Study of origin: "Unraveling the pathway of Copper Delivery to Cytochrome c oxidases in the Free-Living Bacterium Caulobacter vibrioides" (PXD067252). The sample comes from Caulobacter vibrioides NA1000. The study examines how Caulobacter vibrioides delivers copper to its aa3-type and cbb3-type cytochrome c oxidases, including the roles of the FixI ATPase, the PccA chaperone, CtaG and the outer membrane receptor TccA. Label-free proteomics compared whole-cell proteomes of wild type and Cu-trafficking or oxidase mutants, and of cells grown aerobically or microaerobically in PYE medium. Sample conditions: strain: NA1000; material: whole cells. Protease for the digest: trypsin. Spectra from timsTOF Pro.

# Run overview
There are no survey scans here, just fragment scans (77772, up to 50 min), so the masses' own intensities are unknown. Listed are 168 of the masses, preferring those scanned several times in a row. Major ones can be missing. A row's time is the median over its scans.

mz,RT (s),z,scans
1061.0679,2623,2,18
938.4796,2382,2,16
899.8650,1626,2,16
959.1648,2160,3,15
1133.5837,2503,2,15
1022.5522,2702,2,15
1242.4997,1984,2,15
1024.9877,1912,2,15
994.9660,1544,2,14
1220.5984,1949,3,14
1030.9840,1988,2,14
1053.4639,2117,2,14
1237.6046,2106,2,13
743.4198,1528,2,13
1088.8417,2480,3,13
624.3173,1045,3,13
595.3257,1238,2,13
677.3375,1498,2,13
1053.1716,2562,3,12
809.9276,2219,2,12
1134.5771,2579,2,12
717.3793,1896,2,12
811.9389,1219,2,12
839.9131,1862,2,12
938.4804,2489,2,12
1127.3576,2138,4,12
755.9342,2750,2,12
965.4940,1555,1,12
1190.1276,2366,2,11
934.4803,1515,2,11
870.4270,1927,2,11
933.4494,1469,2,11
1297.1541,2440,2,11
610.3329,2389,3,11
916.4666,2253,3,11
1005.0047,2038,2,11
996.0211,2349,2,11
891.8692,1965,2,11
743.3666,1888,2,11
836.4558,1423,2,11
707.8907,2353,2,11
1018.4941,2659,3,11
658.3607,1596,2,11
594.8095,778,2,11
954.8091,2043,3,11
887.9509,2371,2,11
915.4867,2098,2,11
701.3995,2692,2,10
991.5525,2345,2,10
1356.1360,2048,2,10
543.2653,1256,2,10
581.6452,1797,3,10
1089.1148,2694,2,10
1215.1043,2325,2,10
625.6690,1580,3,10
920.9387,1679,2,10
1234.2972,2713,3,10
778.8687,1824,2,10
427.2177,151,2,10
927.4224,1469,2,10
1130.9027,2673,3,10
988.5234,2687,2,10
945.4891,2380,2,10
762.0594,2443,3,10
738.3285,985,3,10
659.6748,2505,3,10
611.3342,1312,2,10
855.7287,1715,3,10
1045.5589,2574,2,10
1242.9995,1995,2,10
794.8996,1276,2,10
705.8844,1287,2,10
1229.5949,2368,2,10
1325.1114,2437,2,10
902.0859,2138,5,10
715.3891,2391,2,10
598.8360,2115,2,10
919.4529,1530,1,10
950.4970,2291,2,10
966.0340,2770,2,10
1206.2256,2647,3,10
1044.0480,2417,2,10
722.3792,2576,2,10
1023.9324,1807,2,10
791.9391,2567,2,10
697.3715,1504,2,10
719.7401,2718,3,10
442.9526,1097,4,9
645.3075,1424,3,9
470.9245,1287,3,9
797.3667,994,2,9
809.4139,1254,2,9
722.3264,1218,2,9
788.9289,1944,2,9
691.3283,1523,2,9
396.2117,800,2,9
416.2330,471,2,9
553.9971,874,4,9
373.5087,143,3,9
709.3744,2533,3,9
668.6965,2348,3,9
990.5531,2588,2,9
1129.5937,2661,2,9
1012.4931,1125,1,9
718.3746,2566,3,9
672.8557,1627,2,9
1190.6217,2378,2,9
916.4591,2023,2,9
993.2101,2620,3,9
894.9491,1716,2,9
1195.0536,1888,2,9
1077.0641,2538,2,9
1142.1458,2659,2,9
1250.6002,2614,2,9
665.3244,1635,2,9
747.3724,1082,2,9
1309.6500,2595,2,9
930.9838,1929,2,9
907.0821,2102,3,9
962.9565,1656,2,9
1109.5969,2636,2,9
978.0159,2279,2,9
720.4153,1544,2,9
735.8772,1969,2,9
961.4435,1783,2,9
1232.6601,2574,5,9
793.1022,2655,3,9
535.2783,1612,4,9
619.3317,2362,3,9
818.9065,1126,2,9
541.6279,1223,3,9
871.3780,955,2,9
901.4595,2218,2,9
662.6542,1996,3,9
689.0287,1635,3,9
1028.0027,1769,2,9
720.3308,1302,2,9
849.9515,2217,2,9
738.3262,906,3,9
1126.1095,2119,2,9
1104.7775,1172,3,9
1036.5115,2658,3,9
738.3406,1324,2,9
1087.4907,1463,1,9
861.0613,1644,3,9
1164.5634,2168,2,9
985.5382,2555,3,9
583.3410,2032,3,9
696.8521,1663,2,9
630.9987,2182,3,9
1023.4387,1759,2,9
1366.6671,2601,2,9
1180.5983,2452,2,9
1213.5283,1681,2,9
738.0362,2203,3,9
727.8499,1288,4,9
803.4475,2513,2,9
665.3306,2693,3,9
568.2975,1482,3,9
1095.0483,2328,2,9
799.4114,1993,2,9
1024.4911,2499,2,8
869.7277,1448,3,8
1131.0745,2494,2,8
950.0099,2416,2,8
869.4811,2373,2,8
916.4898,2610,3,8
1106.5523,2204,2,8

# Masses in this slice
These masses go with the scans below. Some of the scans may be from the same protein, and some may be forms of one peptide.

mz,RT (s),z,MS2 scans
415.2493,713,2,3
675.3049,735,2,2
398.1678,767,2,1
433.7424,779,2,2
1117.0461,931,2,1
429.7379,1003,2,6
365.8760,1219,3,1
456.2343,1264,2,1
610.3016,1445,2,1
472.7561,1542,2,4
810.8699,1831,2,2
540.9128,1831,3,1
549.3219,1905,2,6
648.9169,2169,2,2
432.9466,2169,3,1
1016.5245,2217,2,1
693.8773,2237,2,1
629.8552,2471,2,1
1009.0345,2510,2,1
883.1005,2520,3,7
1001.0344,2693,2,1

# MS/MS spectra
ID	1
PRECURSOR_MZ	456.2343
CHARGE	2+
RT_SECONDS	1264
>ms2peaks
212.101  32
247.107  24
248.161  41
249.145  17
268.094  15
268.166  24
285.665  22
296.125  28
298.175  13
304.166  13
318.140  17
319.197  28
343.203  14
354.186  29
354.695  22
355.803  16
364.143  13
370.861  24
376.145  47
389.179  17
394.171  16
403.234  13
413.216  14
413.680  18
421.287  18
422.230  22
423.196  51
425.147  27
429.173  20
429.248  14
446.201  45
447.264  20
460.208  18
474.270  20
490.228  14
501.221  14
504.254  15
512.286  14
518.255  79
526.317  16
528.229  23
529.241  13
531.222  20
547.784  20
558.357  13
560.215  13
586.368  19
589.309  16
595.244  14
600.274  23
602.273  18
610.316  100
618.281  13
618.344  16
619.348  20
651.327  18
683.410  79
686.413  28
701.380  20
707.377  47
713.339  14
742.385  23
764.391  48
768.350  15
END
Best candidate: FGPYQTAK
Conf.: 99%
From: Transposase (CCNA_02674, A0A0H3CCQ4)
Annotation:
  319.197 y3 +TAK
  447.264 y4 +Q
  610.316 y5 +Y
  707.377 y6 +P
  354.186 y6++
  764.391 y7 +G
  429.248 y4-H2O

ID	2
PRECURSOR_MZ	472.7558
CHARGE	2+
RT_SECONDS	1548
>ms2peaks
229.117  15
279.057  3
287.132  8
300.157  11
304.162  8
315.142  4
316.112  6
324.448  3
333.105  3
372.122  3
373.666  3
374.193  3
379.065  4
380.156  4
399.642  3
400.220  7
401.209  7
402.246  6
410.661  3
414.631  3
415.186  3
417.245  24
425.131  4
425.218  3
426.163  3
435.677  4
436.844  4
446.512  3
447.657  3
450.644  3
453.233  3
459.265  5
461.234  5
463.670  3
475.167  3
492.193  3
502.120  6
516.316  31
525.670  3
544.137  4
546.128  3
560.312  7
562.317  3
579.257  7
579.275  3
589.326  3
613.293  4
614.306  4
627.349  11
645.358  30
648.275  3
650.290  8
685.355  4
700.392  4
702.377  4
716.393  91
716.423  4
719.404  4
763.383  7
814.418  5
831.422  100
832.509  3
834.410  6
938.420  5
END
Best candidate: IDAEVIER
Conf.: 50%
Other contenders: LDAEVIER (50%)
From: Thioredoxin reductase (CCNA_03013, A0A0H3CAI8)
Annotation (top candidate):
  304.162 y2 +ER
  417.245 y3 +I
  516.316 y4 +V
  645.358 y5 +E
  716.393 y6 +A
  831.422 y7 +D
  229.117 b2 +ID
  300.157 b3 +A
  287.132 y2-NH3
  400.220 y3-NH3
  627.349 y5-H2O
  316.112 DAE internal
  415.186 DAEV internal

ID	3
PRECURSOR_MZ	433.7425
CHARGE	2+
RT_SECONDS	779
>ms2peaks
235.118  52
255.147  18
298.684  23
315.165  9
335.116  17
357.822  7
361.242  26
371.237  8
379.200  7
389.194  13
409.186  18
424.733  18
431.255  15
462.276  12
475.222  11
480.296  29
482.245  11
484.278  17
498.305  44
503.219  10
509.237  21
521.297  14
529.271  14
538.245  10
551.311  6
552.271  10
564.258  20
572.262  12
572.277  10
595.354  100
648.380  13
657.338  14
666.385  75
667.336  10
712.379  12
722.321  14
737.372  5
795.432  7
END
Best candidate: AEAPHTLK
Conf.: 99%
From: Ribonuclease P protein component (rnpA, B8H1E9)
Annotation:
  361.242 y3 +TLK
  498.305 y4 +H
  595.354 y5 +P
  666.385 y6 +A
  795.432 y7 +E
  480.296 y4-H2O
  648.380 y6-H2O
  424.733 precursor-H2O++
  235.118 PH internal

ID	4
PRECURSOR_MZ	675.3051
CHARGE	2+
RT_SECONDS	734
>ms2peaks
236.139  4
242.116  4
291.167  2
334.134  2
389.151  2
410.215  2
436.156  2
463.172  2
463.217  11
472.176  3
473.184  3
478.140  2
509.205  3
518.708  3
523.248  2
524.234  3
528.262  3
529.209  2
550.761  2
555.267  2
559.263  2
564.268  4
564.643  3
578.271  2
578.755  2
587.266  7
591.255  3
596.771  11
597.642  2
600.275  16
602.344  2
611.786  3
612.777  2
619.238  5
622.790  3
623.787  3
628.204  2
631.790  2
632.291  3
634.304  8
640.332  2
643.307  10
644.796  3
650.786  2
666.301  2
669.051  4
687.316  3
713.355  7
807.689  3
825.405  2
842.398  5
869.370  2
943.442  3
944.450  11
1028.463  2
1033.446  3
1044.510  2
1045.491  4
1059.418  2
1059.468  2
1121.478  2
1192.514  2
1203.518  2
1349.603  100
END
Best candidate: SAM[+15.9949]TTEIHGDGSK
Conf.: 99%
From: Thioredoxin reductase (CCNA_03013, A0A0H3CAI8)
Annotation:
  291.167 y3 +GSK
  463.217 y5 +GD
  600.275 y6 +H
  713.355 y7 +I
  842.398 y8 +E
  943.442 y9 +T
  1044.510 y10 +T
  631.790 y12++ +AM[+15.9949]
  1203.518 b12
  587.266 y11-H2O++
  622.790 y12-H2O++
  242.116 b3-CH4SO
  389.151 b4-H2O
  619.238 b6-H2O
  869.370 b8-H2O
  643.307 precursor-CH4SO++
  666.301 precursor-H2O++
  1349.603 precursor
  632.291 y12++ isotope

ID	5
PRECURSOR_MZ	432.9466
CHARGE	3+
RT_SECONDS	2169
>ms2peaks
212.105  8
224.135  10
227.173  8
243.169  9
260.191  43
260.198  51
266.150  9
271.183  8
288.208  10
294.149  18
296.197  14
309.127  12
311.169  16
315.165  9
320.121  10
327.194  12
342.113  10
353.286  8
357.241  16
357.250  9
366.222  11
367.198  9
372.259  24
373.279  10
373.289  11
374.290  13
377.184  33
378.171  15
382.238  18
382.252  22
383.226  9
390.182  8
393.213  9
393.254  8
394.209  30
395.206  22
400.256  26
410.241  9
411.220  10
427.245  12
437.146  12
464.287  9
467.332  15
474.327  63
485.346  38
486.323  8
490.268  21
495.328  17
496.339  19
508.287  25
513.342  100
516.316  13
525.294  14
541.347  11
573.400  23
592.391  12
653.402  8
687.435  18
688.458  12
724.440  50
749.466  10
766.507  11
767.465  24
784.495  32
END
Best candidate: KLASLPNVTIIK
Conf.: 99%
From: Thioredoxin reductase (CCNA_03013, A0A0H3CAI8)
Annotation:
  260.198 y2 +IK
  373.279 y3 +I
  474.327 y4 +T
  573.400 y5 +V
  687.435 y6 +N
  784.495 y7 +P
  400.256 b4
  513.342 b5 +L
  724.440 b7 +PN
  243.169 y2-NH3
  767.465 y7-NH3
  296.197 b3-NH3
  383.226 b4-NH3
  495.328 b5-H2O
  592.391 b6-H2O
  372.259 a4
  485.346 a5
  212.105 PN internal
  315.165 NVT internal

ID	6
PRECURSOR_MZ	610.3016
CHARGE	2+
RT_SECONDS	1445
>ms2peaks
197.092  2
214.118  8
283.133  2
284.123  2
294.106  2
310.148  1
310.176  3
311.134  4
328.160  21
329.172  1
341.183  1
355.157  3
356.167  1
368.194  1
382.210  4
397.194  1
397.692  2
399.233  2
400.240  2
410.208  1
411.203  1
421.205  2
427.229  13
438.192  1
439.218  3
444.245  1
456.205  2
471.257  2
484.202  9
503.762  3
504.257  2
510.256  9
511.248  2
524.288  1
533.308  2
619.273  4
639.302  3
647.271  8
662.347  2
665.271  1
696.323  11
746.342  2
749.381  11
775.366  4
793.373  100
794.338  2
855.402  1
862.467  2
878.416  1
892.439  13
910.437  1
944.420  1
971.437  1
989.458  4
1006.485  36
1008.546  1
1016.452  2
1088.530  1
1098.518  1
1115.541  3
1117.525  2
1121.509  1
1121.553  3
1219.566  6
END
Best candidate: NVNVPGEAEYK
Conf.: 99%
From: Thioredoxin reductase (CCNA_03013, A0A0H3CAI8)
Annotation:
  310.176 y2 +YK
  439.218 y3 +E
  510.256 y4 +A
  639.302 y5 +E
  696.323 y6 +G
  793.373 y7 +P
  397.194 y7++
  892.439 y8 +V
  1006.485 y9 +N
  214.118 b2 +NV
  328.160 b3 +N
  427.229 b4 +V
  524.288 b5 +P
  910.437 b9
  421.205 y3-H2O
  775.366 y7-H2O
  989.458 y9-NH3
  1088.530 y10-NH3
  197.092 b2-NH3
  310.148 b3-H2O
  311.134 b3-NH3
  410.208 b4-NH3
  399.233 a4
  284.123 PGE internal
  368.194 NVPG internal
  484.202 PGEAE internal
  647.271 PGEAEY internal
Probably mixed in: VGDSLSESGTLR [z=2] - y5 533.308, y6 662.347, y7 749.381, y8 862.467

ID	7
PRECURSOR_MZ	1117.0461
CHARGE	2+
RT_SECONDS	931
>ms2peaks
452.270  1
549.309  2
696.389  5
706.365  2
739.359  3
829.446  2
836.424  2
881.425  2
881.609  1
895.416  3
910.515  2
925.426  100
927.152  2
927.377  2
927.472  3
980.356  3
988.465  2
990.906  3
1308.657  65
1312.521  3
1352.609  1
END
Best candidate: unassigned

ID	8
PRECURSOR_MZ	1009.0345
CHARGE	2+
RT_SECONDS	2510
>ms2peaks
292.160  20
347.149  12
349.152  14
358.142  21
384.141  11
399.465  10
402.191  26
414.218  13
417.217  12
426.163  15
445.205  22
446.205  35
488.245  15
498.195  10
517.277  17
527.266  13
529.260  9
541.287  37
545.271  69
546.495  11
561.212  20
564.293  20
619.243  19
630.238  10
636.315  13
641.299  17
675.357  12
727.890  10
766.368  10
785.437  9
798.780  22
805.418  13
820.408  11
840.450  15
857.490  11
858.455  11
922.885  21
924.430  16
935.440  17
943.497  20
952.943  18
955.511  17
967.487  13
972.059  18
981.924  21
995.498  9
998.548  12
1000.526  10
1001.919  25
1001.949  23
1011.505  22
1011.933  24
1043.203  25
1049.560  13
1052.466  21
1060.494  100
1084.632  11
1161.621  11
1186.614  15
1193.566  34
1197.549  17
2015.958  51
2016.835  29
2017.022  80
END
Best candidate: QVM[+15.9949]AVPTILLN[+0.9840]GQAFGQGR
Conf.: 50%
From: Thioredoxin reductase (CCNA_03013, A0A0H3CAI8), if the peptide is right
Annotation:
  417.217 y4
  564.293 y5 +F
  820.408 y8 +GQA
  935.440 y9 +N[+0.9840]
  1161.621 y11 +LL
  446.205 b4
  545.271 b5 +V
  727.890 y14-H2O++
  358.142 b3-NH3
  527.266 b5-H2O
  1000.526 precursor-NH3++

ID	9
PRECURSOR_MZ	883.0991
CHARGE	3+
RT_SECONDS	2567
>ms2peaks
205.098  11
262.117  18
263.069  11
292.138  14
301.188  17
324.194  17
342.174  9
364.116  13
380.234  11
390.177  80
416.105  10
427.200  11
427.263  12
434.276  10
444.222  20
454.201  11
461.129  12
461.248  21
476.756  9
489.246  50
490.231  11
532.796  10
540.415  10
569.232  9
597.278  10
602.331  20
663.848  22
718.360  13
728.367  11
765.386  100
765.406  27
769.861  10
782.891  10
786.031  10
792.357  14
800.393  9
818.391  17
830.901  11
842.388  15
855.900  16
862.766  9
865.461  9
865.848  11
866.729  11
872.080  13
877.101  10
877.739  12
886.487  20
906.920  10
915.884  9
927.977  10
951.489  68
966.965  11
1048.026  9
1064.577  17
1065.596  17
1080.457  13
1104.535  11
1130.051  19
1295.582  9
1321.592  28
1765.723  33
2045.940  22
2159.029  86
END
Best candidate: FGGQVLDTM[+15.9949]DIENFISVPHTEGPK
Conf.: 90%
From: Thioredoxin reductase (CCNA_03013, A0A0H3CAI8)
Annotation:
  301.188 y3 +GPK
  765.386 y7
  951.489 y9 +SV
  1064.577 y10 +I
  532.796 y10++
  2045.940 y18
  2159.029 y19 +L
  205.098 b2 +FG
  262.117 b3 +G
  390.177 b4 +Q
  489.246 b5 +V
  602.331 b6 +L
  818.391 b8 +DT
  1080.457 b10 +M[+15.9949]D
  906.920 y16-NH3++
  800.393 b8-H2O
  461.248 a5
  877.101 precursor-H2O+++
  263.069 M[+15.9949]D internal
  342.174 GGQV internal
  364.116 DTM[+15.9949] internal

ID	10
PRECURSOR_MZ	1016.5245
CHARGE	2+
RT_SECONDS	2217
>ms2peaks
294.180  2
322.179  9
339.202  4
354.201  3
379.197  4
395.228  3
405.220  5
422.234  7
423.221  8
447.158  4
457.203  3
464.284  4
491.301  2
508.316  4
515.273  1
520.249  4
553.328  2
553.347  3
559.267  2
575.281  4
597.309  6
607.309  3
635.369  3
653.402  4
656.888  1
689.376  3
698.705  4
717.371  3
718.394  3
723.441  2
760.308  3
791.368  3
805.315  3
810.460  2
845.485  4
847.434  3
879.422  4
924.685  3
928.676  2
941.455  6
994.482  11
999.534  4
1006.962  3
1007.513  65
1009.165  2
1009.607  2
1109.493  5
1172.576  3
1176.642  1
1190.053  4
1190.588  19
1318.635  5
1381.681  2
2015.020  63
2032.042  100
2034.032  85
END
Best candidate: QPITLVASLDDSKGSVDMR
Conf.: 90%
From: Thioredoxin reductase (CCNA_03013, A0A0H3CAI8)
Annotation:
  520.249 y4
  879.422 y8
  1109.493 y10 +DD
  847.434 y16++
  339.202 b3 +QPI
  553.328 b5 +TL
  723.441 b7 +VA
  810.460 b8 +S
  322.179 b3-NH3
  422.234 b4-H2O
  423.221 b4-NH3
  635.369 b6-NH3
  1007.513 precursor-H2O++

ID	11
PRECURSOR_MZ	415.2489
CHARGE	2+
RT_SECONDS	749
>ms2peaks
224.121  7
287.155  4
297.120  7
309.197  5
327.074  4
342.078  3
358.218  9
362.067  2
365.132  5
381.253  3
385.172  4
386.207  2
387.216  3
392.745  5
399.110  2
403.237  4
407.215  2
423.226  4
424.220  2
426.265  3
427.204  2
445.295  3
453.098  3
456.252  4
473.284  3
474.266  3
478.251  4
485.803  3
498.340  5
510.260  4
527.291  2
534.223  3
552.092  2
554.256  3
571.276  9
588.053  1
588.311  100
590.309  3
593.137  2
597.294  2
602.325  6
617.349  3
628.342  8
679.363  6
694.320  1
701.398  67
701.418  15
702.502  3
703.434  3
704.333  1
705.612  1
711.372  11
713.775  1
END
Best candidate: KIGGAVER
Conf.: 85%
From: Ribonuclease P protein component (rnpA, B8H1E9)
Annotation:
  403.237 y3 +VER
  474.266 y4 +A
  588.311 y6 +GG
  701.398 y7 +I
  386.207 y3-NH3
  456.252 y4-H2O
  571.276 y6-NH3

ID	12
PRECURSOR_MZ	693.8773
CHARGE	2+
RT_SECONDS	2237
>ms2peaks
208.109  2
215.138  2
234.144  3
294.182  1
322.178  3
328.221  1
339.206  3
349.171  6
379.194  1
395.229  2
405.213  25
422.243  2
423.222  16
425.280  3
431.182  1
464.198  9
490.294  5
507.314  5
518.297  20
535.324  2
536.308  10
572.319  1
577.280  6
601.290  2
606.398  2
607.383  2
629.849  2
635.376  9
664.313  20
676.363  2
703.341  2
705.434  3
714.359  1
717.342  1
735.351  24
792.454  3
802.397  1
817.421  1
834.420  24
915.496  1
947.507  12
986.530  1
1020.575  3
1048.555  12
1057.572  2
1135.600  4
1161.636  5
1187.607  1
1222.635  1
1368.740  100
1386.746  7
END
Best candidate: QPITLVASLDDSK
Conf.: 99%
From: Thioredoxin reductase (CCNA_03013, A0A0H3CAI8)
Annotation:
  234.144 y2 +SK
  349.171 y3 +D
  464.198 y4 +D
  577.280 y5 +L
  664.313 y6 +S
  735.351 y7 +A
  834.420 y8 +V
  947.507 y9 +L
  1048.555 y10 +T
  1161.636 y11 +I
  629.849 y12++ +P
  339.206 b3 +QPI
  717.342 y7-H2O
  572.319 y11-H2O++
  208.109 b2-H2O
  322.178 b3-NH3
  422.243 b4-H2O
  423.222 b4-NH3
  535.324 b5-H2O
  536.308 b5-NH3
  635.376 b6-NH3
  705.434 b7-H2O
  792.454 b8-H2O
  1020.575 b10-H2O
  1135.600 b11-H2O
  1222.635 b12-H2O
  1386.746 precursor
  215.138 IT internal
  328.221 ITL internal

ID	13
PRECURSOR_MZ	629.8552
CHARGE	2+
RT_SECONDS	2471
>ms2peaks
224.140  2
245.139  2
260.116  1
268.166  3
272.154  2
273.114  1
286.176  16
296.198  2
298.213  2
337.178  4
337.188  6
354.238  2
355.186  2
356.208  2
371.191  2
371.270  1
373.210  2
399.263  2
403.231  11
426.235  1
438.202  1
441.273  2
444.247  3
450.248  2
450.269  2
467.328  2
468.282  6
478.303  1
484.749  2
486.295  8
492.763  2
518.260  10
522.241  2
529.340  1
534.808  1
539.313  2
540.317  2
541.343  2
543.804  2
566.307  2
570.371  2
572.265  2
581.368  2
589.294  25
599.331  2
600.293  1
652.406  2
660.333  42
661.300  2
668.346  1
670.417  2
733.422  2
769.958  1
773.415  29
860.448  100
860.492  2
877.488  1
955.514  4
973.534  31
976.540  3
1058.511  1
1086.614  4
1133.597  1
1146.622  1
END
Best candidate: TALISLAADLDR
Conf.: 99%
From: Ribonuclease P protein component (rnpA, B8H1E9)
Annotation:
  403.231 y3 +LDR
  518.260 y4 +D
  589.294 y5 +A
  660.333 y6 +A
  773.415 y7 +L
  860.448 y8 +S
  973.534 y9 +I
  1086.614 y10 +L
  543.804 y10++
  286.176 b3 +TAL
  399.263 b4 +I
  486.295 b5 +S
  670.417 b7 +LA
  572.265 y5-NH3
  955.514 y9-H2O
  534.808 y10-H2O++
  268.166 b3-H2O
  468.282 b5-H2O
  581.368 b6-H2O
  652.406 b7-H2O
  298.213 ALI internal
  371.191 LAAD internal

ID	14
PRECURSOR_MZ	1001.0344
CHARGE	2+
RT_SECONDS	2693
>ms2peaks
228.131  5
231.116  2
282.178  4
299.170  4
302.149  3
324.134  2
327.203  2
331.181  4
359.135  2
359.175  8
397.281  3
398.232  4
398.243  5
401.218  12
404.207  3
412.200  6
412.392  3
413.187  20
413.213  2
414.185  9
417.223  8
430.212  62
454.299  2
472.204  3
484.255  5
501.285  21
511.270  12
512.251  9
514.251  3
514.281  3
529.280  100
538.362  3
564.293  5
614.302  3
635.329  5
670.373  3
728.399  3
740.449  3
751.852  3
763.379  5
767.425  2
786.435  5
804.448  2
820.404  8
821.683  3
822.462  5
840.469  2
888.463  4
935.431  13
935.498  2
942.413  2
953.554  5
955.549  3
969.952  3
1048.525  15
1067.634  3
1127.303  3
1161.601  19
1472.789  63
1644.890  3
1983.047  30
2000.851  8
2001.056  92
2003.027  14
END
Best candidate: QVMAVPTILLN[+0.9840]GQAFGQGR
Conf.: 99%
From: Thioredoxin reductase (CCNA_03013, A0A0H3CAI8)
Annotation:
  417.223 y4
  564.293 y5 +F
  635.329 y6 +A
  763.379 y7 +Q
  820.404 y8 +G
  935.431 y9 +N[+0.9840]
  1048.525 y10 +L
  1161.601 y11 +L
  1472.789 y14 +PTI
  786.435 y15++ +V
  228.131 b2 +QV
  359.175 b3 +M
  430.212 b4 +A
  529.280 b5 +V
  840.469 b8 +PTI
  953.554 b9 +L
  412.200 b4-H2O
  413.187 b4-NH3
  511.270 b5-H2O
  512.251 b5-NH3
  822.462 b8-H2O
  331.181 a3
  501.285 a5
  2001.056 precursor
  231.116 VM internal
  538.362 PTILL internal

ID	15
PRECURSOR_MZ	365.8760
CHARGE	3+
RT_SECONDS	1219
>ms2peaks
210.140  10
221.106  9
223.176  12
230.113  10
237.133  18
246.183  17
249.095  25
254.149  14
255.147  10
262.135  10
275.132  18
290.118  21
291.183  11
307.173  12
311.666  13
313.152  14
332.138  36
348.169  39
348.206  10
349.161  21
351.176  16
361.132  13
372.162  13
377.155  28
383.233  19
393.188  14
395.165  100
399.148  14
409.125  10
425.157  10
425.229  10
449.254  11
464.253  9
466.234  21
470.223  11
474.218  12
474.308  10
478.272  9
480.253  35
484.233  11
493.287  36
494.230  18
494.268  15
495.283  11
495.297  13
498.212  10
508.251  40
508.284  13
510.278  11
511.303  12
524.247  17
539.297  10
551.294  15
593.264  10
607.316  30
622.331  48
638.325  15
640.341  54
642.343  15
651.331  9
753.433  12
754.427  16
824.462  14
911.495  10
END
Best candidate: LASALEQHVK
Conf.: 99%
From: Thioredoxin reductase (CCNA_03013, A0A0H3CAI8)
Annotation:
  246.183 y2 +VK
  383.233 y3 +H
  511.303 y4 +Q
  640.341 y5 +E
  753.433 y6 +L
  824.462 y7 +A
  911.495 y8 +S
  493.287 y4-H2O
  494.268 y4-NH3
  622.331 y5-H2O
  311.666 y5-H2O++
  254.149 b3-H2O

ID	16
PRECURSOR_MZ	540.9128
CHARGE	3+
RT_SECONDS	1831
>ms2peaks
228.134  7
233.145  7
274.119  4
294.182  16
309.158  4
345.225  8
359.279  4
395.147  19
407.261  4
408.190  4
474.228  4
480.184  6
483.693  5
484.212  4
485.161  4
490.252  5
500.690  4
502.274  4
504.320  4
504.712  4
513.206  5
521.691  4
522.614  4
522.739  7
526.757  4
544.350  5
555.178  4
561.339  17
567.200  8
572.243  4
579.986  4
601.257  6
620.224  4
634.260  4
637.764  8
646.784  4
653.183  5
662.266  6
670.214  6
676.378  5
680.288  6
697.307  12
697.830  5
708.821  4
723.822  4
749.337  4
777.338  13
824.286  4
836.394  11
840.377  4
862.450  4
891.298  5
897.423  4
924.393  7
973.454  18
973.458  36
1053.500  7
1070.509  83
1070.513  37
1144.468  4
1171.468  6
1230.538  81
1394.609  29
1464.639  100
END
Best candidate: GVAYC[+57.0215]PHC[+57.0215]DGPLFK
Conf.: 99%
From: Thioredoxin reductase (CCNA_03013, A0A0H3CAI8)
Annotation:
  294.182 y2 +FK
  504.320 y4 +PL
  561.339 y5 +G
  836.394 y7 +C[+57.0215]D
  973.458 y8 +H
  1070.509 y9 +P
  1230.538 y10 +C[+57.0215]
  697.307 y11++ +Y
  1464.639 y12 +A
  228.134 b3 +GVA
  526.757 y9-H2O++
  723.822 y12-H2O++
  395.147 C[+57.0215]PH internal
  555.178 C[+57.0215]PHC[+57.0215] internal
  567.200 PHC[+57.0215]DG internal

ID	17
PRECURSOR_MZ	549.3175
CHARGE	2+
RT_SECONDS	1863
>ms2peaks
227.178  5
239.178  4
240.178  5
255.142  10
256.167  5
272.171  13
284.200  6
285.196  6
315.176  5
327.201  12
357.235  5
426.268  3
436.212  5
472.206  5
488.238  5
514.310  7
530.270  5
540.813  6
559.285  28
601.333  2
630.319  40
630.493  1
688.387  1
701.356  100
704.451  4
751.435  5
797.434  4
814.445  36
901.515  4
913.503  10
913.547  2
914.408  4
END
Best candidate: LAVLAAASEPR
Conf.: 99%
From: Transposase (CCNA_02674, A0A0H3CCQ4)
Annotation:
  272.171 y2 +PR
  488.238 y4 +SE
  559.285 y5 +A
  630.319 y6 +A
  701.356 y7 +A
  814.445 y8 +L
  913.503 y9 +V
  284.200 b3 +LAV
  255.142 y2-NH3
  540.813 precursor-NH3++
  256.167 LAA internal
  327.201 LAAA internal

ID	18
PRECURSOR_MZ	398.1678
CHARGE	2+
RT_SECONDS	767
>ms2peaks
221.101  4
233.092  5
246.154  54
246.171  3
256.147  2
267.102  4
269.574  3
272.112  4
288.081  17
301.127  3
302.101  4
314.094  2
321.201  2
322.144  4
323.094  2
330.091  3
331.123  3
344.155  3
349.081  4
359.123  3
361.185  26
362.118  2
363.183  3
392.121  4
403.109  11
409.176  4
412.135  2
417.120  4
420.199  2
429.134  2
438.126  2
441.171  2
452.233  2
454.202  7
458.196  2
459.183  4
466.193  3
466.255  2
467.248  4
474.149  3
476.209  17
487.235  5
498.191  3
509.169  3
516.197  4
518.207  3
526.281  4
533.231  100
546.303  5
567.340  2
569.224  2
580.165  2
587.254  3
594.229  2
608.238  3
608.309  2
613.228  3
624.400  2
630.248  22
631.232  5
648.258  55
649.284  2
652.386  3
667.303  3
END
Best candidate: FDGDDAR
Conf.: 99%
From: Thioredoxin reductase (CCNA_03013, A0A0H3CAI8)
Annotation:
  246.154 y2 +AR
  361.185 y3 +D
  476.209 y4 +D
  533.231 y5 +G
  648.258 y6 +D
  344.155 y3-NH3
  458.196 y4-H2O
  459.183 y4-NH3
  630.248 y6-H2O
  631.232 y6-NH3
  288.081 DGD internal
  403.109 DGDD internal

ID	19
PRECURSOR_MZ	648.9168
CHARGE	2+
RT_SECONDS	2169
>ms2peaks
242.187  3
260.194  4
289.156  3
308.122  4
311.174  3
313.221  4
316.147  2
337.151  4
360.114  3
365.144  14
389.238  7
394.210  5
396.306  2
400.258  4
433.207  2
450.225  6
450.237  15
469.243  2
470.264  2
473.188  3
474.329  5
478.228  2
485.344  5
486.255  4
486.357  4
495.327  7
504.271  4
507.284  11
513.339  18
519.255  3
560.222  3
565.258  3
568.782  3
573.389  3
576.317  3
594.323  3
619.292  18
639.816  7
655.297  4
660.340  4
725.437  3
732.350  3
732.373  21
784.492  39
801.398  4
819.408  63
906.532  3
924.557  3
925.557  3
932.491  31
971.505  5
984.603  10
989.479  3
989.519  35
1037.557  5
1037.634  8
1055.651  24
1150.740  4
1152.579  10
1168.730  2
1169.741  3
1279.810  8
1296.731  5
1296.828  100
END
The same neutral mass as scan 5, in a different charge state and at about the same time. Recurring here: that scan's b4, b5, y2, y4, y5 and y7.
Best candidate: KLASLPNVTIIK
Conf.: 99%
From: Thioredoxin reductase (CCNA_03013, A0A0H3CAI8)
Annotation:
  260.194 y2 +IK
  474.329 y4 +TI
  573.389 y5 +V
  784.492 y7 +PN
  984.603 y9 +SL
  1055.651 y10 +A
  1168.730 y11 +L
  242.187 b2 +KL
  313.221 b3 +A
  400.258 b4 +S
  513.339 b5 +L
  924.557 b9
  1037.634 b10 +I
  1150.740 b11 +I
  495.327 b5-H2O
  906.532 b9-H2O
  485.344 a5
  1296.828 precursor
  311.174 PNV internal
  925.557 b9 isotope
  1169.741 y11 isotope
Probably mixed in: SGYGLSLDDELK [z=2] - b3 308.122, b4 365.144, y3 389.238, b5 478.228, b6 565.258, y5 619.292, y6 732.373, y7 819.408, y8 932.491, y9 989.519, y10 1152.579

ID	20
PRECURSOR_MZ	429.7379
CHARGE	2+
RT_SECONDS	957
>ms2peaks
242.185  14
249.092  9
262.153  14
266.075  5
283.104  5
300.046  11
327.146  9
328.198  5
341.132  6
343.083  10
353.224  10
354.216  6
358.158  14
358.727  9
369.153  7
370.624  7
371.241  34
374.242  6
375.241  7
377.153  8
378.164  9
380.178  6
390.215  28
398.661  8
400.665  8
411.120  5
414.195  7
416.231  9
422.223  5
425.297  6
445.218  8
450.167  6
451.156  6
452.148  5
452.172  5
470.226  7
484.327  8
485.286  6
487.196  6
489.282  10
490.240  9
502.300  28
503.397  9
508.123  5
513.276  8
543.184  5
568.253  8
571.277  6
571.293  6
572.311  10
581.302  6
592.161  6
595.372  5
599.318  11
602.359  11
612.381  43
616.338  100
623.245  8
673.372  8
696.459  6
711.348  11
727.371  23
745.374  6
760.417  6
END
Best candidate: LENGANLK
Conf.: 99%
From: Thioredoxin reductase (CCNA_03013, A0A0H3CAI8)
Annotation:
  374.242 y3 +NLK
  502.300 y5 +GA
  616.338 y6 +N
  745.374 y7 +E
  414.195 b4
  242.185 y2-H2O
  599.318 y6-NH3
  727.371 y7-H2O

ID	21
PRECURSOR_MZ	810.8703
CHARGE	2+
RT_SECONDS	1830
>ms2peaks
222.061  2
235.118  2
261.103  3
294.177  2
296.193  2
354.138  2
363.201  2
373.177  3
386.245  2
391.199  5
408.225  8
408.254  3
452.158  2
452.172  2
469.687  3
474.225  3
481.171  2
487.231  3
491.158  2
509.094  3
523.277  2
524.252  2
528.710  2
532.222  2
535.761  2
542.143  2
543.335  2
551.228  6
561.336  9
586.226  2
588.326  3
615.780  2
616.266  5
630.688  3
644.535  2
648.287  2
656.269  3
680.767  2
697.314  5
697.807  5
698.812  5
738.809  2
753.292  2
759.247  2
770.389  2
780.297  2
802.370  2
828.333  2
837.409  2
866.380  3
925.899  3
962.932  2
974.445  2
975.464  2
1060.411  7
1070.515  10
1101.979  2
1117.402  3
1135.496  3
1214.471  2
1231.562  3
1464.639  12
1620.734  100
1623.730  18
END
The same neutral mass as scan 16, in a different charge state and at about the same time. The peaks in common include that scan's y2, y5, y9, y11++ and y12.
Best candidate: GVAYC[+57.0215]PHC[+57.0215]DGPLFK
Conf.: 99%
From: Thioredoxin reductase (CCNA_03013, A0A0H3CAI8)
Annotation:
  294.177 y2 +FK
  561.336 y5 +GPL
  487.231 y8++ +HC[+57.0215]D
  1070.515 y9 +P
  535.761 y9++
  615.780 y10++ +C[+57.0215]
  697.314 y11++ +Y
  1464.639 y12 +A
  391.199 b4
  551.228 b5 +C[+57.0215]
  648.287 b6 +P
  1060.411 b9 +HC[+57.0215]D
  1117.402 b10 +G
  1214.471 b11 +P
  363.201 a4
  802.370 precursor-NH3++
  1620.734 precursor

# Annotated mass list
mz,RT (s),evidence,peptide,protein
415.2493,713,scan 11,KIGGAVER,rnpA
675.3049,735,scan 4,SAM[+15.9949]TTEIHGDGSK,Thioredoxin reductase (A0A0H3CAI8)
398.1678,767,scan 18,FDGDDAR,Thioredoxin reductase (A0A0H3CAI8)
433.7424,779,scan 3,AEAPHTLK,rnpA
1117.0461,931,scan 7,unassigned,-
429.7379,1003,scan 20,LENGANLK,Thioredoxin reductase (A0A0H3CAI8)
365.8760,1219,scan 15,LASALEQHVK,Thioredoxin reductase (A0A0H3CAI8)
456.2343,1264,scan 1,FGPYQTAK,Transposase (A0A0H3CCQ4)
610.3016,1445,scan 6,NVNVPGEAEYK,Thioredoxin reductase (A0A0H3CAI8)
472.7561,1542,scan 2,IDAEVIER (I or L uncertain),Thioredoxin reductase (A0A0H3CAI8)
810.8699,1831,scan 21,GVAYC[+57.0215]PHC[+57.0215]DGPLFK,Thioredoxin reductase (A0A0H3CAI8)
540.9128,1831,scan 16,GVAYC[+57.0215]PHC[+57.0215]DGPLFK,Thioredoxin reductase (A0A0H3CAI8)
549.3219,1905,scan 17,LAVLAAASEPR,Transposase (A0A0H3CCQ4)
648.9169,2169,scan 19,KLASLPNVTIIK,Thioredoxin reductase (A0A0H3CAI8)
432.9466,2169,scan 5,KLASLPNVTIIK,Thioredoxin reductase (A0A0H3CAI8)
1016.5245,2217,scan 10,QPITLVASLDDSKGSVDMR,Thioredoxin reductase (A0A0H3CAI8)
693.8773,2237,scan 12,QPITLVASLDDSK,Thioredoxin reductase (A0A0H3CAI8)
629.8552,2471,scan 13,TALISLAADLDR,rnpA
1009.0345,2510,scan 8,QVM[+15.9949]AVPTILLN[+0.9840]GQAFGQGR (only a guess),"Thioredoxin reductase (A0A0H3CAI8), if the peptide is right"
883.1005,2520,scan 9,FGGQVLDTM[+15.9949]DIENFISVPHTEGPK,Thioredoxin reductase (A0A0H3CAI8)
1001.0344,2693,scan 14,QVMAVPTILLN[+0.9840]GQAFGQGR,Thioredoxin reductase (A0A0H3CAI8)

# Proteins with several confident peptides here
- Scans 1 and 17: 2 peptides of Transposase (CCNA_02674, A0A0H3CCQ4). These scans cover residues 60-67 and 123-133 of its 137 residues.
- Scans 2, 4, 5, 6, 9, 10, 12, 14, 15, 16, 18, 19, 20 and 21: 12 peptides of Thioredoxin reductase (CCNA_03013, A0A0H3CAI8). These scans cover residues 19-37, 54-60, 103-110, 166-184, 244-277, 306-313, 327-337, 340-353 and 398-422 of its 527 residues. Scan 8 may belong here too.
- Scans 3, 11 and 13: 3 peptides of Ribonuclease P protein component (rnpA, B8H1E9). These scans cover residues 2-9, 56-63 and 110-121 of its 149 residues.